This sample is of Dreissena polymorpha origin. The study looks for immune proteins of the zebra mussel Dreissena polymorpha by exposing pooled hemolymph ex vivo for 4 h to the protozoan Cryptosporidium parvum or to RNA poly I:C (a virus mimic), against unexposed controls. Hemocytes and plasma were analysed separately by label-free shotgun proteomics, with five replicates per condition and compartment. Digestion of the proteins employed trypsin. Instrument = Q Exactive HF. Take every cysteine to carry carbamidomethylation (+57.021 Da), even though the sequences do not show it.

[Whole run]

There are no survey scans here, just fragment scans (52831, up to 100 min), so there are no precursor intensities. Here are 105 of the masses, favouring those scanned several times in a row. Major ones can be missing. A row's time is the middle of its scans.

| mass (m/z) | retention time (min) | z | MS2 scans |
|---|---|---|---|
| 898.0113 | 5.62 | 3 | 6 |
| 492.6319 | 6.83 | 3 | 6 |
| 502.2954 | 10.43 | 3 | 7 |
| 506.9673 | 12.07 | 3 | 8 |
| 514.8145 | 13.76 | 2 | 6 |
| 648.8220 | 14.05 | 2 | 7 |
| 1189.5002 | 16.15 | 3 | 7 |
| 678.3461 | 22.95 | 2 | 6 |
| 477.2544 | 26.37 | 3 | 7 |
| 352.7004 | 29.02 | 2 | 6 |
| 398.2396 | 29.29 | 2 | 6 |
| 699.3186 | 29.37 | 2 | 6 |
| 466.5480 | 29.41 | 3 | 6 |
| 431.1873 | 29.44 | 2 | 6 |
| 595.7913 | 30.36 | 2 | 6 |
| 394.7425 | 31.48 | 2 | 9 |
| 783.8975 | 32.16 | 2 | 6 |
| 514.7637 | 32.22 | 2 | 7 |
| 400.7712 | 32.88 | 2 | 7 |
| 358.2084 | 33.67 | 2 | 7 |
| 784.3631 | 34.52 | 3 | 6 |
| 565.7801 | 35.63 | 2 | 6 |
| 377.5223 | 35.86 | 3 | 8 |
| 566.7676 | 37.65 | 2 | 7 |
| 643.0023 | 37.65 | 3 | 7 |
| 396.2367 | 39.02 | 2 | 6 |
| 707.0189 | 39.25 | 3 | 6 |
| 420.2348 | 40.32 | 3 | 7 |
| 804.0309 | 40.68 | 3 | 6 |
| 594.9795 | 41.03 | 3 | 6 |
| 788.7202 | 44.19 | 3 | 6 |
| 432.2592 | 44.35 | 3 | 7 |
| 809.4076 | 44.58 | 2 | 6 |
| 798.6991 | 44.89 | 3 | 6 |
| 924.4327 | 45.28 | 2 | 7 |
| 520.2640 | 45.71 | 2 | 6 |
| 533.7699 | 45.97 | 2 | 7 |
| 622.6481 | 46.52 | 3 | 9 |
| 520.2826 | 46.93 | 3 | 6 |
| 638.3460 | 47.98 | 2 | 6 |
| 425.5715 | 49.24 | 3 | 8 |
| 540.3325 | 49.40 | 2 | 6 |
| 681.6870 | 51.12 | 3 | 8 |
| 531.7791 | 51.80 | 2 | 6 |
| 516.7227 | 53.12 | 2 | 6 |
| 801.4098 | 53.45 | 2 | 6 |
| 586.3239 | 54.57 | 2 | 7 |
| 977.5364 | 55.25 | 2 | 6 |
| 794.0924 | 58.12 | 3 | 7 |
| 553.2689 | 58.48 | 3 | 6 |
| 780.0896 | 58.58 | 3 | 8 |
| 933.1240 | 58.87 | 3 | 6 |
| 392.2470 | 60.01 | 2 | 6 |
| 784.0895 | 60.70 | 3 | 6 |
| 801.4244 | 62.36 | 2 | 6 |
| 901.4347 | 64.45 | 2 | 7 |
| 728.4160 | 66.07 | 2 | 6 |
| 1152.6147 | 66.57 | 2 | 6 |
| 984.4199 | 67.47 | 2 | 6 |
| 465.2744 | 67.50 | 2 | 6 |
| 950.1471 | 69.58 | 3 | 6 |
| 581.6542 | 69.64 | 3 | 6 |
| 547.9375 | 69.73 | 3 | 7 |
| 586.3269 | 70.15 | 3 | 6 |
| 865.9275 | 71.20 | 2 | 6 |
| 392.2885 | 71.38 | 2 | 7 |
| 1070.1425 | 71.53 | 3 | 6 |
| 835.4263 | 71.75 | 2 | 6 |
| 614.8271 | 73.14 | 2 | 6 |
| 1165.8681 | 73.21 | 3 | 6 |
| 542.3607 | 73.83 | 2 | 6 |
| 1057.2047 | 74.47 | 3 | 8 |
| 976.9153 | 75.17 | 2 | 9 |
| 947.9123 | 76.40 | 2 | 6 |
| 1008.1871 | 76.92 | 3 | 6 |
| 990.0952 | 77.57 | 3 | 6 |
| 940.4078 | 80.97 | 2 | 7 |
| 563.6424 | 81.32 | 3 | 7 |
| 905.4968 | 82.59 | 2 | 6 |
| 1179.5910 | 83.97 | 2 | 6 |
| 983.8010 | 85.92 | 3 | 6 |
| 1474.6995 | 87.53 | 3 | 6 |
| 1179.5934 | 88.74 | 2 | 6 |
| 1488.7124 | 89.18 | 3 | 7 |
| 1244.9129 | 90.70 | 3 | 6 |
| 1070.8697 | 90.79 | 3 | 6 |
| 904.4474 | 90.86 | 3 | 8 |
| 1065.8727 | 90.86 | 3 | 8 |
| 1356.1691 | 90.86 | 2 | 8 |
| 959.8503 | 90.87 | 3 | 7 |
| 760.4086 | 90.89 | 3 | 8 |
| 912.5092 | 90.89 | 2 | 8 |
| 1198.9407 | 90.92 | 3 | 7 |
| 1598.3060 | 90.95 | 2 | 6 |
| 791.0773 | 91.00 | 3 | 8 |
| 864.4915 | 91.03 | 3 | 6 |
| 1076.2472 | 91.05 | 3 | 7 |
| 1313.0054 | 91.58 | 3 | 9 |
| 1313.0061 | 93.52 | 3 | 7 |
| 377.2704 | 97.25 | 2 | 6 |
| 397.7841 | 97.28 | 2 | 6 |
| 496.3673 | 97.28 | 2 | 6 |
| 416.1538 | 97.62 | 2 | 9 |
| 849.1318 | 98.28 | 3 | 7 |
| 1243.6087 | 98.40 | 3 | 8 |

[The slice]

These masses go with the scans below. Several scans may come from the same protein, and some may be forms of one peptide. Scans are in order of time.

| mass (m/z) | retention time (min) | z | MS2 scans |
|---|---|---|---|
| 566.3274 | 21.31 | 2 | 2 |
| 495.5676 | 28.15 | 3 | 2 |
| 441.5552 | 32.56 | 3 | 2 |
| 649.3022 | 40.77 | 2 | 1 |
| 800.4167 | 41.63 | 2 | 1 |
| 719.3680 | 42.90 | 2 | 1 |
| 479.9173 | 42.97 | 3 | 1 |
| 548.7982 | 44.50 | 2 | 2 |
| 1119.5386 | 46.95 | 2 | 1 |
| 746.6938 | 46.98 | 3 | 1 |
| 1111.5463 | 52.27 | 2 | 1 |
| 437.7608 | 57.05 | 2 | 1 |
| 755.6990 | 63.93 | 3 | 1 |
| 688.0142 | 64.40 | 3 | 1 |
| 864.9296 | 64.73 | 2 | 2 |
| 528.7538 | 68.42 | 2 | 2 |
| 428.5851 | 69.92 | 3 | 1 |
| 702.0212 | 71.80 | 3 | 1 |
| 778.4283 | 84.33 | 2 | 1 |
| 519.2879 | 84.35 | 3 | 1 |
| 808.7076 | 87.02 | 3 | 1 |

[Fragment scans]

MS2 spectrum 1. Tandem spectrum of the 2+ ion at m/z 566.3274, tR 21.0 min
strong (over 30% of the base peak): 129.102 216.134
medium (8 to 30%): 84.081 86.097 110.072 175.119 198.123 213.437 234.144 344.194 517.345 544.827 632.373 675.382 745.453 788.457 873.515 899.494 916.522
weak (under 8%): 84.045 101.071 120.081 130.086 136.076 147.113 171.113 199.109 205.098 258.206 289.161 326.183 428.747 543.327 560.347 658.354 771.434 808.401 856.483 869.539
Assignments: 175.119 y_1; 560.347 y_4; 675.382 y_5; 788.457 y_6; 916.522 y_7; 216.134 b_2; 344.194 b_3; 543.327 y_4-NH3; 658.354 y_5-NH3; 771.434 y_6-NH3; 899.494 y_7-NH3; 198.123 b_2-H2O; 199.109 b_2-NH3; 326.183 b_3-H2O; 84.045 imm. Q-NH3; 84.081 imm. K-NH3; 86.097 imm. L/I; 101.071 imm. Q
Candidate: SKQIDK[Carbamyl]TLR (prob. 0.85) / anything else (prob. 0.15)
From: Uncharacterized protein (DPMN_118369, A0A9D4JLL8)

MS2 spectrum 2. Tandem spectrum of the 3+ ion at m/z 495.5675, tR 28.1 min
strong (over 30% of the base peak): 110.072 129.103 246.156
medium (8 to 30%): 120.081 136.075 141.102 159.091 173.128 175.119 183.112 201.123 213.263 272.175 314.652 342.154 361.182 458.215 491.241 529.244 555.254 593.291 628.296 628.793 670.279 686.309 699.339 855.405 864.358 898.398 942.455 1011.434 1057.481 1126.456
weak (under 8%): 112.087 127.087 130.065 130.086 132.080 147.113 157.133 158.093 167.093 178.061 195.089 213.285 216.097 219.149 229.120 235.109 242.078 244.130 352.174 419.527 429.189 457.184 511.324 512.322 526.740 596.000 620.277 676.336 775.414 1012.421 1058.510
Assignments: 175.119 y_1; 246.156 y_2; 361.182 y_3; 352.174 y_6++; 458.215 y_8++; 526.740 y_9++; 555.254 y_10++; 628.793 y_11++; 419.527 y_11+++; 686.309 y_12++; 229.120 b_2; 620.277 b_11++; 158.093 y_1-NH3; 529.244 y_5-H2O; 898.398 y_8-NH3; 201.123 a_2; 167.093 GH-CO internal; 195.089 GH internal; 342.154 FGH internal; 457.184 DFGH internal; 670.279 PDRADD internal; 110.072 imm. H; 112.087 imm. R-NH3; 120.081 imm. F
Candidate: IDFGHPDRADDAR (prob. 0.99)
From: Uncharacterized protein (DPMN_118369, A0A9D4JLL8)

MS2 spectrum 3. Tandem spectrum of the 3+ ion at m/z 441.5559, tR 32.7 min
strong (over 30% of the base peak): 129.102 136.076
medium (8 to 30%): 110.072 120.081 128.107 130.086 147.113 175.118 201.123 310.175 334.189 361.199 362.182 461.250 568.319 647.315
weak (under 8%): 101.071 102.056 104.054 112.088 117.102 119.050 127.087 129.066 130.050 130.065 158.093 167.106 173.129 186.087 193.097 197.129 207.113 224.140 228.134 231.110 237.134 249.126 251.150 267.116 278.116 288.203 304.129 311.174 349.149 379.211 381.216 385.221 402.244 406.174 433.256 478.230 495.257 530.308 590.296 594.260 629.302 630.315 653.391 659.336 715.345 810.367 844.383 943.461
Assignments: 147.113 y_1; 310.175 y_2; 381.216 y_3; 495.257 y_4; 715.345 y_6; 844.383 y_7; 943.461 y_8; 379.211 b_3; 129.102 y_1-H2O; 130.086 y_1-NH3; 478.230 y_4-NH3; 224.140 b_2-H2O; 361.199 b_3-H2O; 362.182 b_3-NH3; 461.250 b_4-NH3; 590.296 b_5-NH3; 647.315 b_6-NH3; 810.367 b_7-NH3; 101.071 a_1; 158.093 NA-CO internal; 186.087 NA internal; 237.134 HV internal; 251.150 LH internal; 278.116 YN internal; 349.149 YNA internal; 406.174 GYNA internal; 102.056 imm. E; 110.072 imm. H; 136.076 imm. Y
Candidate: QLHVEGYNAYK selected as M+1 (prob. 0.99)
From: Thioredoxin domain-containing protein 17 (DPMN_015429, A0A9D4N954)

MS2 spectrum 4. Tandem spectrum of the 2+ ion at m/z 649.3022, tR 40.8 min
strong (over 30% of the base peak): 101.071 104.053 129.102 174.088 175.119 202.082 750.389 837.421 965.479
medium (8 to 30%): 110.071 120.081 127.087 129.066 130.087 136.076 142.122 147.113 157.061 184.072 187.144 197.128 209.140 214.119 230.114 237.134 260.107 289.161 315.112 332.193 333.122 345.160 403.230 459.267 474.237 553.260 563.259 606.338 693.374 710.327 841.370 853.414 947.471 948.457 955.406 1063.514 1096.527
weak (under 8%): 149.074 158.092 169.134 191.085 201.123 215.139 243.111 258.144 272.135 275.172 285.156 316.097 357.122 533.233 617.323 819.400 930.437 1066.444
Assignments: 175.119 y_1; 289.161 y_2; 459.267 y_4; 606.338 y_5; 693.374 y_6; 750.389 y_7; 837.421 y_8; 965.479 y_9; 1096.527 y_10; 202.082 b_2; 333.122 b_3; 158.092 y_1-NH3; 272.135 y_2-NH3; 947.471 y_9-H2O; 948.457 y_9-NH3; 474.237 y_9-H2O++; 184.072 b_2-H2O; 315.112 b_3-H2O; 316.097 b_3-NH3; 174.088 a_2; 260.107 MQ internal; 285.156 GLN internal; 101.071 imm. Q; 104.053 imm. M; 120.081 imm. F
Candidate: NSMQSGSFGLNR (prob. 0.99)
From: NADH dehydrogenase [ubiquinone] iron-sulfur protein 4, mitochondrial (DPMN_113720, A0A9D4KIR6)

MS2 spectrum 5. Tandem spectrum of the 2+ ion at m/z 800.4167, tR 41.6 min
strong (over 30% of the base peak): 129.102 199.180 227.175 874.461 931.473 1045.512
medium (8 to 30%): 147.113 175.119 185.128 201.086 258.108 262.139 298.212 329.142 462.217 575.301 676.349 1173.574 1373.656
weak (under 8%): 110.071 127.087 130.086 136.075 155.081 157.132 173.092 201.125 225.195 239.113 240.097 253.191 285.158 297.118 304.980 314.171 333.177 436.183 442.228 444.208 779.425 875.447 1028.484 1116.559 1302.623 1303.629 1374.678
Assignments: 147.113 y_1; 262.139 y_2; 333.177 y_3; 462.217 y_4; 575.301 y_5; 676.349 y_6; 874.461 y_8; 931.473 y_9; 1045.512 y_10; 1116.559 y_11; 1173.574 y_12; 1302.623 y_13; 1373.656 y_14; 227.175 b_2; 298.212 b_3; 129.102 y_1-H2O; 130.086 y_1-NH3; 444.208 y_4-H2O; 1028.484 y_10-NH3; 199.180 a_2; 127.087 GP-CO internal; 155.081 GP internal; 157.132 IA-CO internal; 173.092 AE-CO internal; 185.128 IA internal; 201.086 AE internal; 240.097 AEG-H2O internal; 258.108 AEG internal; 314.171 IAE internal; 1303.629 y_13 M+1
Candidate: IIAEGANGPTTIEADK (prob. 0.99)
From: glutamate dehydrogenase [NAD(P)(+)] (DPMN_024306, A0A9D4LPJ0)

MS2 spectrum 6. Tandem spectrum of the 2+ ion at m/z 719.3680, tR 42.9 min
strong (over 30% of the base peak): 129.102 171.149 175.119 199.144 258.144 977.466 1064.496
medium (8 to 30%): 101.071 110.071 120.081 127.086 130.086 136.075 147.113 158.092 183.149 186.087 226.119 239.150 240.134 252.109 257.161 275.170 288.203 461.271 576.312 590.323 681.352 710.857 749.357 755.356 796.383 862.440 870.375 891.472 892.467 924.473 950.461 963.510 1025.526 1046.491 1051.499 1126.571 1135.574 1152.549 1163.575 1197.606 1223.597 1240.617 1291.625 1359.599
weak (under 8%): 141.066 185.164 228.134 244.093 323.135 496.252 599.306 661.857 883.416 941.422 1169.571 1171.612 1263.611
Assignments: 147.113 y_1; 275.170 y_2; 461.271 y_4; 661.857 y_11++; 749.357 b_6; 862.440 b_7; 977.466 b_8; 1064.496 b_9; 1163.575 b_10; 1291.625 b_11; 129.102 y_1-H2O; 130.086 y_1-NH3; 257.161 y_2-H2O; 258.144 y_2-NH3; 1046.491 b_9-H2O; 1135.574 a_10; 710.857 parent-NH3++; 101.071 imm. Q; 136.075 imm. Y
Candidate: DSNRYLLDSVQK (prob. 0.99)
From: glutamate dehydrogenase [NAD(P)(+)] (DPMN_024306, A0A9D4LPJ0)

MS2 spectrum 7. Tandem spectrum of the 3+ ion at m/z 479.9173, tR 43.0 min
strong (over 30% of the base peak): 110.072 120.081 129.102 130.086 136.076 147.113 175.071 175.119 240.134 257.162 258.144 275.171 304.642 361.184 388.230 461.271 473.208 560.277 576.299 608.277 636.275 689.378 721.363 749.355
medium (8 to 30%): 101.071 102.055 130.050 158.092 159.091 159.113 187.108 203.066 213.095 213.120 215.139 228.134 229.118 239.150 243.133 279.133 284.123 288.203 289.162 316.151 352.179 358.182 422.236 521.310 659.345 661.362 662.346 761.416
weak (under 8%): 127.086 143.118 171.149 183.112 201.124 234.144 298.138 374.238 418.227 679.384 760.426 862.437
Same neutral mass as scan 6, at another charge and at about the same time. Recurring here: that scan's b_6, b_7, y_1, y_2 and y_4.
Assignments: 147.113 y_1; 275.171 y_2; 374.238 y_3; 461.271 y_4; 576.299 y_5; 689.378 y_6; 203.066 b_2; 473.208 b_4; 636.275 b_5; 749.355 b_6; 862.437 b_7; 129.102 y_1-H2O; 130.086 y_1-NH3; 257.162 y_2-H2O; 258.144 y_2-NH3; 175.071 a_2; 608.277 a_5; 721.363 a_6; 298.138 LDS-H2O internal; 316.151 LDS internal; 358.182 SNR internal; 101.071 imm. Q; 136.076 imm. Y
Candidate: DSNRYLLDSVQK (prob. 0.99)
From: glutamate dehydrogenase [NAD(P)(+)] (DPMN_024306, A0A9D4LPJ0)

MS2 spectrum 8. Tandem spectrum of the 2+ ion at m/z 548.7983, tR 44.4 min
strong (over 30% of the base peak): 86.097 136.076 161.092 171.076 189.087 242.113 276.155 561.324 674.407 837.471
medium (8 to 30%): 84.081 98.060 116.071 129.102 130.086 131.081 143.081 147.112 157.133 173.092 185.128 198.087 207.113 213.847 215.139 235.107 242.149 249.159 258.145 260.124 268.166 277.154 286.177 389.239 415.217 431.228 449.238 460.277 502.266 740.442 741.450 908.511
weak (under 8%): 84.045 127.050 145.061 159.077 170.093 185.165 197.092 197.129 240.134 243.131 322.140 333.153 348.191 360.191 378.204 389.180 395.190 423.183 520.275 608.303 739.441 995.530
Assignments: 147.112 y_1; 276.155 y_2; 389.239 y_3; 460.277 y_4; 561.324 y_5; 674.407 y_6; 837.471 y_7; 908.511 y_8; 995.530 y_9; 189.087 b_2; 260.124 b_3; 423.183 b_4; 129.102 y_1-H2O; 130.086 y_1-NH3; 258.145 y_2-H2O; 171.076 b_2-H2O; 242.113 b_3-H2O; 161.092 a_2; 395.190 a_4; 131.081 SA-CO internal; 157.133 AI-CO internal; 159.077 SA internal; 173.092 TA internal; 185.128 AI internal; 197.129 IT-H2O internal; 207.113 AY-CO internal; 215.139 IT internal; 235.107 AY internal; 243.131 IE internal; 249.159 YI-CO internal; 268.166 ITA-H2O internal; 277.154 YI internal; 286.177 ITA internal; 322.140 SAY internal; 348.191 AYI internal; 360.191 YIT-H2O internal; 378.204 YIT internal; 415.217 TAIE internal; 449.238 AYIT internal; 84.045 imm. E-H2O; 84.081 imm. K-NH3; 86.097 imm. L/I; 136.076 imm. Y
Candidate: TSAYITAIEK (prob. 0.99)
From: glutamate dehydrogenase [NAD(P)(+)] (DPMN_024306, A0A9D4LPJ0)

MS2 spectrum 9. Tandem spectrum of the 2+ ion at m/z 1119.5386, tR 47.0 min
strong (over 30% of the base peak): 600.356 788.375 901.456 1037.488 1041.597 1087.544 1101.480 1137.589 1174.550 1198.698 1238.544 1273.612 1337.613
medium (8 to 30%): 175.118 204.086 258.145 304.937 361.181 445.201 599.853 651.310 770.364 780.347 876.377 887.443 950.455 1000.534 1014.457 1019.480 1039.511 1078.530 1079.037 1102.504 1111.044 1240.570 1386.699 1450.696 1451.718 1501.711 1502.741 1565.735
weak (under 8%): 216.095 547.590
Assignments: 175.118 y_1; 1014.457 y_8; 1101.480 y_9; 1238.544 y_10; 1337.613 y_11; 1450.696 y_12; 1565.735 y_13; 1019.480 y_18++; 258.145 b_3; 788.375 b_8; 901.456 b_9; 1000.534 b_10; 1137.589 b_11; 651.310 y_5-CH4SO; 780.347 y_6-CH4SO; 950.455 y_8-CH4SO; 1037.488 y_9-CH4SO; 1174.550 y_10-CH4SO; 1273.612 y_11-CH4SO; 1386.699 y_12-CH4SO; 770.364 b_8-H2O; 1087.544 parent-CH4SO++; 216.095 SGA internal
Candidate: ISGASEKDIVHSGLEYTM[Oxidation]ER (prob. 0.90)
From: glutamate dehydrogenase [NAD(P)(+)] (DPMN_024306, A0A9D4LPJ0)

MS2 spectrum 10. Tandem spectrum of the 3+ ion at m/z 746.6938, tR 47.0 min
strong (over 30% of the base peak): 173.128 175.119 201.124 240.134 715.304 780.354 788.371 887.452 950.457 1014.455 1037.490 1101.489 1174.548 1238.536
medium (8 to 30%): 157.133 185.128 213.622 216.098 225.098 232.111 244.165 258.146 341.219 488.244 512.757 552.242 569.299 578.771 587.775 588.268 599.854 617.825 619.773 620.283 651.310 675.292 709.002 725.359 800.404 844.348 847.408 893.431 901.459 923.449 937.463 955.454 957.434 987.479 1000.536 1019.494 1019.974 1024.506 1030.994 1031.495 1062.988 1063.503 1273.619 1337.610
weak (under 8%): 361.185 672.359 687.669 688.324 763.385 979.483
Same neutral mass as scan 9, at another charge and at about the same time. Shared peaks include that scan's b_9, b_10, y_1, y_8, y_9, y_10, y_11 and y_18++.
Assignments: 175.119 y_1; 552.242 y_4; 715.304 y_5; 844.348 y_6; 957.434 y_7; 1014.455 y_8; 1101.489 y_9; 1238.536 y_10; 619.773 y_10++; 1337.610 y_11; 847.408 y_14++; 955.454 y_16++; 1019.494 y_18++; 1062.988 y_19++; 709.002 y_19+++; 201.124 b_2; 258.146 b_3; 788.371 b_8; 901.459 b_9; 1000.536 b_10; 569.299 b_11++; 488.244 y_4-CH4SO; 651.310 y_5-CH4SO; 780.354 y_6-CH4SO; 893.431 y_7-CH4SO; 950.457 y_8-CH4SO; 1037.490 y_9-CH4SO; 1174.548 y_10-CH4SO; 587.775 y_10-CH4SO++; 1273.619 y_11-CH4SO; 923.449 y_16-CH4SO++; 987.479 y_18-CH4SO++; 1030.994 y_19-CH4SO++; 240.134 b_3-H2O; 173.128 a_2; 725.359 parent-CH4SO+++; 216.098 SGA internal; 225.098 HS internal; 1031.495 y_19-CH4SO++ M+1
Candidate: ISGASEKDIVHSGLEYTM[Oxidation]ER (prob. 0.99)
From: glutamate dehydrogenase [NAD(P)(+)] (DPMN_024306, A0A9D4LPJ0)

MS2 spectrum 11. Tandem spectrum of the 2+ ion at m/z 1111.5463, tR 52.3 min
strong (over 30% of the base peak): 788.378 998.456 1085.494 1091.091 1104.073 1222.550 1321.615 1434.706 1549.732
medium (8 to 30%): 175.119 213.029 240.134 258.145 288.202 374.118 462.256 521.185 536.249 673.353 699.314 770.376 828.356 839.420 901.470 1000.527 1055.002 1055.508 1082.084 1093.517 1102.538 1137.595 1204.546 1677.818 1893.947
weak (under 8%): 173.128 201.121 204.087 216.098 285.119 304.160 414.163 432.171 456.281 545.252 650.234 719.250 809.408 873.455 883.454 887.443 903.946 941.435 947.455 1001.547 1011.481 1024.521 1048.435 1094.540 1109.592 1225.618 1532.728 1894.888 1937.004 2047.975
Compared with scan 10, the neutral mass is about 15.98 Da lighter. Recurring here: scan 10's b_2, b_3, b_8, b_9, b_10 and y_1. Moved by the same mass: that scan's y_4 to 536.249, y_5 to 699.314, y_6 to 828.356, y_7 to 941.435, y_8 to 998.456.
Assignments: 175.119 y_1; 304.160 y_2; 536.249 y_4; 699.314 y_5; 828.356 y_6; 941.435 y_7; 998.456 y_8; 1085.494 y_9; 1222.550 y_10; 1321.615 y_11; 1434.706 y_12; 1549.732 y_13; 1677.818 y_14; 839.420 y_14++; 903.946 y_15++; 947.455 y_16++; 1011.481 y_18++; 1055.002 y_19++; 201.121 b_2; 258.145 b_3; 545.252 b_6; 673.353 b_7; 788.378 b_8; 901.470 b_9; 1000.527 b_10; 1137.595 b_11; 2047.975 b_19; 1204.546 y_10-H2O; 1532.728 y_13-NH3; 240.134 b_3-H2O; 770.376 b_8-H2O; 883.454 b_9-H2O; 173.128 a_2; 1109.592 a_11; 1102.538 parent-H2O++; 216.098 SGA internal; 456.281 KDIV internal; 1055.508 y_19++ M+1
Candidate: ISGASEKDIVHSGLEYTMER (prob. 0.99)
From: glutamate dehydrogenase [NAD(P)(+)] (DPMN_024306, A0A9D4LPJ0)

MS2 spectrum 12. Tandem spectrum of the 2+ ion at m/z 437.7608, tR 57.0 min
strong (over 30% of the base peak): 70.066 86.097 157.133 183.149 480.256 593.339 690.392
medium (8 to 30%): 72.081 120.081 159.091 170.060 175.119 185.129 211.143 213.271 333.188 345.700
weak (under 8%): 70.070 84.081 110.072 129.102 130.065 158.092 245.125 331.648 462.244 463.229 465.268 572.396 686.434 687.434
Assignments: 175.119 y_1; 333.188 y_3; 480.256 y_4; 593.339 y_5; 690.392 y_6; 345.700 y_6++; 185.129 b_2; 158.092 y_1-NH3; 245.125 y_2-NH3; 462.244 y_4-H2O; 463.229 y_4-NH3; 157.133 a_2; 183.149 LP-CO internal; 211.143 LP internal; 70.066 imm. P; 86.097 imm. L/I; 120.081 imm. F
Candidate: ALPIFASR (prob. 0.99)
From: Trafficking protein particle complex subunit (DPMN_139291, A0A9D4G5J4)

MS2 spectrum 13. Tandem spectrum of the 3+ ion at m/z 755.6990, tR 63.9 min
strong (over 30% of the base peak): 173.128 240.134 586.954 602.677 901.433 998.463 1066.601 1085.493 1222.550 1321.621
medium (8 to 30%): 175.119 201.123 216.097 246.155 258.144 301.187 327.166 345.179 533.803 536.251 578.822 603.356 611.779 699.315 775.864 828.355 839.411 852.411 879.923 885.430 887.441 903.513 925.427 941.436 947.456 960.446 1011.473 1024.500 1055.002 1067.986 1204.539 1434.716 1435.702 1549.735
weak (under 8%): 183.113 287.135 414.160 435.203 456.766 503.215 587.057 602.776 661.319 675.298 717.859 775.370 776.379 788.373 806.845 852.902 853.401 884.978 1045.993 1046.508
Assignments: nothing assigned
Candidate: unknown

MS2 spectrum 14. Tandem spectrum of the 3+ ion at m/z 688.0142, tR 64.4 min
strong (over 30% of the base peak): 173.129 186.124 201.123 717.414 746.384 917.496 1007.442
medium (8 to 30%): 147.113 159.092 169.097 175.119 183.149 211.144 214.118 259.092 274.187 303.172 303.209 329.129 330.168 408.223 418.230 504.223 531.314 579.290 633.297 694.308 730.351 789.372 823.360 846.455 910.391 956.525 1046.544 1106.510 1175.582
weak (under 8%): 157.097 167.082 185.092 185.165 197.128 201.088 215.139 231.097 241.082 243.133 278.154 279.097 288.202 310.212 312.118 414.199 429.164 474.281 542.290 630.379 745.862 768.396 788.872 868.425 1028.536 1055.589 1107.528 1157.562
Assignments: 175.119 y_1; 579.290 y_4; 694.308 y_5; 823.360 y_6; 910.391 y_7; 1007.442 y_8; 504.223 y_8++; 1106.510 y_9; 633.297 b_7; 746.384 b_8; 956.525 b_10; 1055.589 b_11; 310.212 PIV internal; 429.164 PSED internal
Candidate: FGKN[Deamidated]GGAIPIVPSEDFEQR (prob. 0.90)
From: glutamate dehydrogenase [NAD(P)(+)] (DPMN_024306, A0A9D4LPJ0)

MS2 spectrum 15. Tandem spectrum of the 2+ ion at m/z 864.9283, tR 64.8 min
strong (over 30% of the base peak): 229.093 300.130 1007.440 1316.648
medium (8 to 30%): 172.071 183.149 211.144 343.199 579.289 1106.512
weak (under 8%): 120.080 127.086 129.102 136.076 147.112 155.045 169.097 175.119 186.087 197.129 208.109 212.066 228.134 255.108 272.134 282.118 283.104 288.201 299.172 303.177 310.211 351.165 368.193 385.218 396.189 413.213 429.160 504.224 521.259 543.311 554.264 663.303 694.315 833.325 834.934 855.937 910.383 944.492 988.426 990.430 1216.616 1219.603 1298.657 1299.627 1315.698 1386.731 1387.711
Against scan 14, the neutral mass is about 333.18 Da lighter. Shared peaks include scan 14's y_1, y_4, y_5, y_7, y_8, y_8++ and y_9. Shifted by that mass: scan 14's b_8 to 413.213 (b_5 here).
Assignments: 175.119 y_1; 303.177 y_2; 579.289 y_4; 694.315 y_5; 910.383 y_7; 1007.440 y_8; 504.224 y_8++; 1106.512 y_9; 1219.603 y_10; 1316.648 y_11; 172.071 b_2; 229.093 b_3; 300.130 b_4; 413.213 b_5; 1299.627 y_11-NH3; 155.045 b_2-NH3; 212.066 b_3-NH3; 282.118 b_4-H2O; 283.104 b_4-NH3; 396.189 b_5-NH3; 272.134 a_4; 385.218 a_5; 183.149 IP-CO internal; 186.087 GGA internal; 197.129 VP internal; 211.144 IP internal; 299.172 GGAI internal; 310.211 PIV internal; 429.160 PSED internal; 120.080 imm. F
Candidate: NGGAIPIVPSEDFEQR (prob. 0.99)
From: glutamate dehydrogenase [NAD(P)(+)] (DPMN_024306, A0A9D4LPJ0)

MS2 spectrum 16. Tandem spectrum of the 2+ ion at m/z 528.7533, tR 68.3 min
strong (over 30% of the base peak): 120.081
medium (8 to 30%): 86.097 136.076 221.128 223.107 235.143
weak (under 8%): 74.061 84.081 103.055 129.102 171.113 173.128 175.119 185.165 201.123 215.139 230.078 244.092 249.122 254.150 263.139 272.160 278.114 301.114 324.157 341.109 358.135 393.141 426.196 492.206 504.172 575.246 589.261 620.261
Assignments: 223.107 y_2; 324.157 y_3; 263.139 b_2; 492.206 b_4; 620.261 b_6; 235.143 a_2; 171.113 GL internal; 215.139 LT internal; 221.128 TF-CO internal; 230.078 ND internal; 244.092 DAG internal; 249.122 TF internal; 254.150 GLT-H2O internal; 272.160 GLT internal; 278.114 YN internal; 301.114 NDA internal; 358.135 NDAG internal; 393.141 YND internal; 74.061 imm. T; 86.097 imm. L/I; 120.081 imm. F; 136.076 imm. Y
Candidate: VYNDAGLTFG (prob. 0.99)
From: glutamate dehydrogenase [NAD(P)(+)] (DPMN_024306, A0A9D4LPJ0)

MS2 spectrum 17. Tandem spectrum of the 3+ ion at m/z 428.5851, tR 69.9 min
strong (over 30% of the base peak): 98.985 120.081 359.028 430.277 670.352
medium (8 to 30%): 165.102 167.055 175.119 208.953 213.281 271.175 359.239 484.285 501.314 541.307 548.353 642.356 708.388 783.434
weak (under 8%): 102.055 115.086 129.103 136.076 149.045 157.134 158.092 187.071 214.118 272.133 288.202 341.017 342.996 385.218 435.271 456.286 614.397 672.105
Assignments: 175.119 y_1; 288.202 y_2; 359.239 y_3; 430.277 y_4; 501.314 y_5; 614.397 y_6; 272.133 b_2; 385.218 b_3; 484.285 b_4; 541.307 b_5; 670.352 b_6; 783.434 b_7; 158.092 y_1-NH3; 271.175 y_2-NH3; 642.356 a_6; 214.118 AAA internal; 102.055 imm. E
Candidate: RDLVGELAAAIR (prob. 0.99)
From: alpha-L-fucosidase (DPMN_150076, A0A9D4J5Y6)

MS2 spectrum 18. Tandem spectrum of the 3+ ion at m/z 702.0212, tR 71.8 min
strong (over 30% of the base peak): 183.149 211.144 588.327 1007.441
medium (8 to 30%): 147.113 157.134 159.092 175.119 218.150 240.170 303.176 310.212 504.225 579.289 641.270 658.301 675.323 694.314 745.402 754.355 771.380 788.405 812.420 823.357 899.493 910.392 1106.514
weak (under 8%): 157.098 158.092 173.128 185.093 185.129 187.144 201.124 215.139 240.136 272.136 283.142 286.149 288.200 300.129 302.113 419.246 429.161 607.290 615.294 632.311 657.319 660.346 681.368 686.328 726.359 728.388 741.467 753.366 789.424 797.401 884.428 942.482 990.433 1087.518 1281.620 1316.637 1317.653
Against scan 14, this peptide measures about 42.02 Da heavier. The peaks in common include that scan's y_1, y_4, y_5, y_6, y_7, y_8, y_8++ and y_9. Moved by the same mass: scan 14's b_7 to 675.323, b_8 to 788.405.
Assignments: 175.119 y_1; 303.176 y_2; 579.289 y_4; 694.314 y_5; 823.357 y_6; 910.392 y_7; 1007.441 y_8; 504.225 y_8++; 1106.514 y_9; 1316.637 y_11; 675.323 b_7; 788.405 b_8; 158.092 y_1-NH3; 286.149 y_2-NH3; 657.319 b_7-H2O; 658.301 b_7-NH3; 771.380 b_8-NH3; 157.098 PS-CO internal; 157.134 AI-CO internal; 183.149 IP-CO internal; 185.093 PS internal; 185.129 AI internal; 211.144 IP internal; 300.129 NGGA internal; 310.212 PIV internal; 429.161 PSED internal
Candidate: FGK[Carbamyl]NGGAIPIVPSEDFEQR (prob. 0.80) / [Carbamyl]-FGKNGGAIPIVPSEDFEQR (prob. 0.10)
From: glutamate dehydrogenase [NAD(P)(+)] (DPMN_024306, A0A9D4LPJ0)

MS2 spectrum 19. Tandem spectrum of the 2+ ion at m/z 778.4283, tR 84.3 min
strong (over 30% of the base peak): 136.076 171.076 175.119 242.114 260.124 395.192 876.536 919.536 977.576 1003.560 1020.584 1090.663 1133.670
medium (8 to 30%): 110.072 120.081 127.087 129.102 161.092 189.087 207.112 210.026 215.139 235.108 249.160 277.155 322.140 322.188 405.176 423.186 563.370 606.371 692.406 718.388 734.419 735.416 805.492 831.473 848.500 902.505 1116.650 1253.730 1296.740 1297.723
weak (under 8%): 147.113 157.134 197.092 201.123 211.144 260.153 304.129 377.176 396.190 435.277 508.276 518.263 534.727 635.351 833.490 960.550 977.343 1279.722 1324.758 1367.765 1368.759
Compared with scan 8, the neutral mass is about 459.26 Da heavier. Recurring here: that scan's b_2, b_3 and b_4. Shifted by that mass: scan 8's y_1 to 606.371 (y_4 here), y_2 to 735.416 (y_5 here), y_3 to 848.500 (y_6 here), y_4 to 919.536 (y_7 here), y_5 to 1020.584 (y_8 here).
Assignments: 175.119 y_1; 322.188 y_2; 606.371 y_4; 735.416 y_5; 848.500 y_6; 919.536 y_7; 1020.584 y_8; 1133.670 y_9; 1296.740 y_10; 1367.765 y_11; 189.087 b_2; 260.124 b_3; 423.186 b_4; 718.388 y_5-NH3; 831.473 y_6-NH3; 902.505 y_7-NH3; 1003.560 y_8-NH3; 1116.650 y_9-NH3; 171.076 b_2-H2O; 242.114 b_3-H2O; 405.176 b_4-H2O; 518.263 b_5-H2O; 161.092 a_2; 395.192 a_4; 207.112 AY-CO internal; 215.139 IT internal; 235.108 AY internal; 249.160 YI-CO internal; 277.155 YI internal; 304.129 SAY-H2O internal; 322.140 SAY internal; 120.081 imm. F; 136.076 imm. Y; 1368.759 y_11 M+1
Candidate: TSAYITAIEK[Carbamyl]IFR (prob. 0.90)
From: glutamate dehydrogenase [NAD(P)(+)] (DPMN_024306, A0A9D4LPJ0)

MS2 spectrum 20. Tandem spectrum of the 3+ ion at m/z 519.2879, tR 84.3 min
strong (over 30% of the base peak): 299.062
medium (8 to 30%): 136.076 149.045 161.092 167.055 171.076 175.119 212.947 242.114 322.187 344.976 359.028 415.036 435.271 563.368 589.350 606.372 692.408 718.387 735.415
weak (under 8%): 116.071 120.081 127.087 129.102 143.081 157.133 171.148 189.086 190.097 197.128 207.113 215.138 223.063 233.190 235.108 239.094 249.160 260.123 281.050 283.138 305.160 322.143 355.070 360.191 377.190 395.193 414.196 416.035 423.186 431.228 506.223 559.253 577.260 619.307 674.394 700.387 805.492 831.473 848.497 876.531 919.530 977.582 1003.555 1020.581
Same neutral mass as scan 19, at another charge and at about the same time. Shared peaks include that scan's b_4, y_1, y_2, y_4, y_5, y_6, y_7 and y_8.
Assignments: 175.119 y_1; 322.187 y_2; 435.271 y_3; 606.372 y_4; 735.415 y_5; 848.497 y_6; 919.530 y_7; 1020.581 y_8; 189.086 b_2; 260.123 b_3; 423.186 b_4; 305.160 y_2-NH3; 589.350 y_4-NH3; 718.387 y_5-NH3; 831.473 y_6-NH3; 1003.555 y_8-NH3; 171.076 b_2-H2O; 242.114 b_3-H2O; 619.307 b_6-H2O; 161.092 a_2; 395.193 a_4; 120.081 imm. F; 136.076 imm. Y
Candidate: TSAYITAIEK[Carbamyl]IFR (prob. 0.90)
From: glutamate dehydrogenase [NAD(P)(+)] (DPMN_024306, A0A9D4LPJ0)

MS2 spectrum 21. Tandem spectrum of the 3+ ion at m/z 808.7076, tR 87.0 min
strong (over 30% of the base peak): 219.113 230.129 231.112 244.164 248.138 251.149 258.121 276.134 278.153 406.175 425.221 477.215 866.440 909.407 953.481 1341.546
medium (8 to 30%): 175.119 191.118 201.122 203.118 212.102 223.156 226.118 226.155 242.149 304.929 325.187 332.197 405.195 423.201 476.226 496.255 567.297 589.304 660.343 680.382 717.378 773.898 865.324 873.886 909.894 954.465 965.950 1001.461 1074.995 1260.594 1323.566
Assignments: 278.153 y_2; 425.221 y_3; 496.255 y_4; 567.297 y_5; 680.382 y_6; 866.440 y_8; 953.481 y_9; 1260.594 y_12; 873.886 y_17++; 909.407 y_18++; 965.950 y_19++; 1001.461 y_20++; 1074.995 y_21++; 276.134 b_2; 423.201 b_3; 258.121 b_2-H2O; 405.195 b_3-H2O; 406.175 b_3-NH3; 476.226 b_4-H2O; 477.215 b_4-NH3; 589.304 b_5-H2O; 660.343 b_6-H2O; 717.378 b_7-H2O; 1341.546 b_13-NH3; 248.138 a_2; 191.118 FA-CO internal; 201.122 LS internal; 219.113 FA internal; 242.149 LAG internal; 332.197 FAL internal
Candidate: QFFALAGNADEGDLSGELAAFMK + a sodium ion in place of a proton (+21.982 Da) (site open) (prob. 0.90)
From: Uncharacterized protein (DPMN_118369, A0A9D4JLL8)

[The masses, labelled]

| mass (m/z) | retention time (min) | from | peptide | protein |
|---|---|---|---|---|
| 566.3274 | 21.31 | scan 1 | SKQIDK[Carbamyl]TLR | Uncharacterized protein (A0A9D4JLL8) |
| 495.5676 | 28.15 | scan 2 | IDFGHPDRADDAR | Uncharacterized protein (A0A9D4JLL8) |
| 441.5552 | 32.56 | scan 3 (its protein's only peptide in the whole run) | QLHVEGYNAYK selected as M+1 | Thioredoxin domain-containing protein 17 (A0A9D4N954) (rests on one peptide) |
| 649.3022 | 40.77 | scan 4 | NSMQSGSFGLNR | NADH dehydrogenase [ubiquinone] iron-sulfur protein 4, mitochondrial (A0A9D4KIR6) |
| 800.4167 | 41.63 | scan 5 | IIAEGANGPTTIEADK | glutamate dehydrogenase [NAD(P)(+)] (A0A9D4LPJ0) |
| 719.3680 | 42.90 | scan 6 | DSNRYLLDSVQK | glutamate dehydrogenase [NAD(P)(+)] (A0A9D4LPJ0) |
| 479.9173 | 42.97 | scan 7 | DSNRYLLDSVQK | glutamate dehydrogenase [NAD(P)(+)] (A0A9D4LPJ0) |
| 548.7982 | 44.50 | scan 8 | TSAYITAIEK | glutamate dehydrogenase [NAD(P)(+)] (A0A9D4LPJ0) |
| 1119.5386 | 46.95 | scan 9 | ISGASEKDIVHSGLEYTM[Oxidation]ER | glutamate dehydrogenase [NAD(P)(+)] (A0A9D4LPJ0) |
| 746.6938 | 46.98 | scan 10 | ISGASEKDIVHSGLEYTM[Oxidation]ER | glutamate dehydrogenase [NAD(P)(+)] (A0A9D4LPJ0) |
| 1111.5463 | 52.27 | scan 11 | ISGASEKDIVHSGLEYTMER | glutamate dehydrogenase [NAD(P)(+)] (A0A9D4LPJ0) |
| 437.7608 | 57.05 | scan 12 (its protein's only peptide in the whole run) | ALPIFASR | Trafficking protein particle complex subunit (A0A9D4G5J4) (rests on one peptide) |
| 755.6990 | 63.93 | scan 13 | not assigned | - |
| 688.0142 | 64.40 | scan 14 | FGKN[Deamidated]GGAIPIVPSEDFEQR | glutamate dehydrogenase [NAD(P)(+)] (A0A9D4LPJ0) |
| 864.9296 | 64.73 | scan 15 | NGGAIPIVPSEDFEQR | glutamate dehydrogenase [NAD(P)(+)] (A0A9D4LPJ0) |
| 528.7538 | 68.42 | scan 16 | VYNDAGLTFG | glutamate dehydrogenase [NAD(P)(+)] (A0A9D4LPJ0) |
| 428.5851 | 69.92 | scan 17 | RDLVGELAAAIR | alpha-L-fucosidase (A0A9D4J5Y6) |
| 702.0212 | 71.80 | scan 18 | FGK[Carbamyl]NGGAIPIVPSEDFEQR (site uncertain) | glutamate dehydrogenase [NAD(P)(+)] (A0A9D4LPJ0) |
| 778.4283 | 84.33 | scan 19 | TSAYITAIEK[Carbamyl]IFR | glutamate dehydrogenase [NAD(P)(+)] (A0A9D4LPJ0) |
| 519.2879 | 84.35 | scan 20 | TSAYITAIEK[Carbamyl]IFR | glutamate dehydrogenase [NAD(P)(+)] (A0A9D4LPJ0) |
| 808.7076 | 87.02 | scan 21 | QFFALAGNADEGDLSGELAAFMK + a sodium ion in place of a proton (+21.982 Da) (site open) | Uncharacterized protein (A0A9D4JLL8) |

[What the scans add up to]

- Scans 1, 2 and 21: 3 peptides of Uncharacterized protein (DPMN_118369, A0A9D4JLL8). These scans cover residues 16-24 and 93-128 of its 153 residues.
- Scans 5, 6, 7, 8, 9, 10, 11, 14, 15, 16, 18, 19 and 20: 8 peptides of glutamate dehydrogenase [NAD(P)(+)] (DPMN_024306, A0A9D4LPJ0). These scans cover residues 385-400, 446-457, 463-501 and 521-543 of its 543 residues.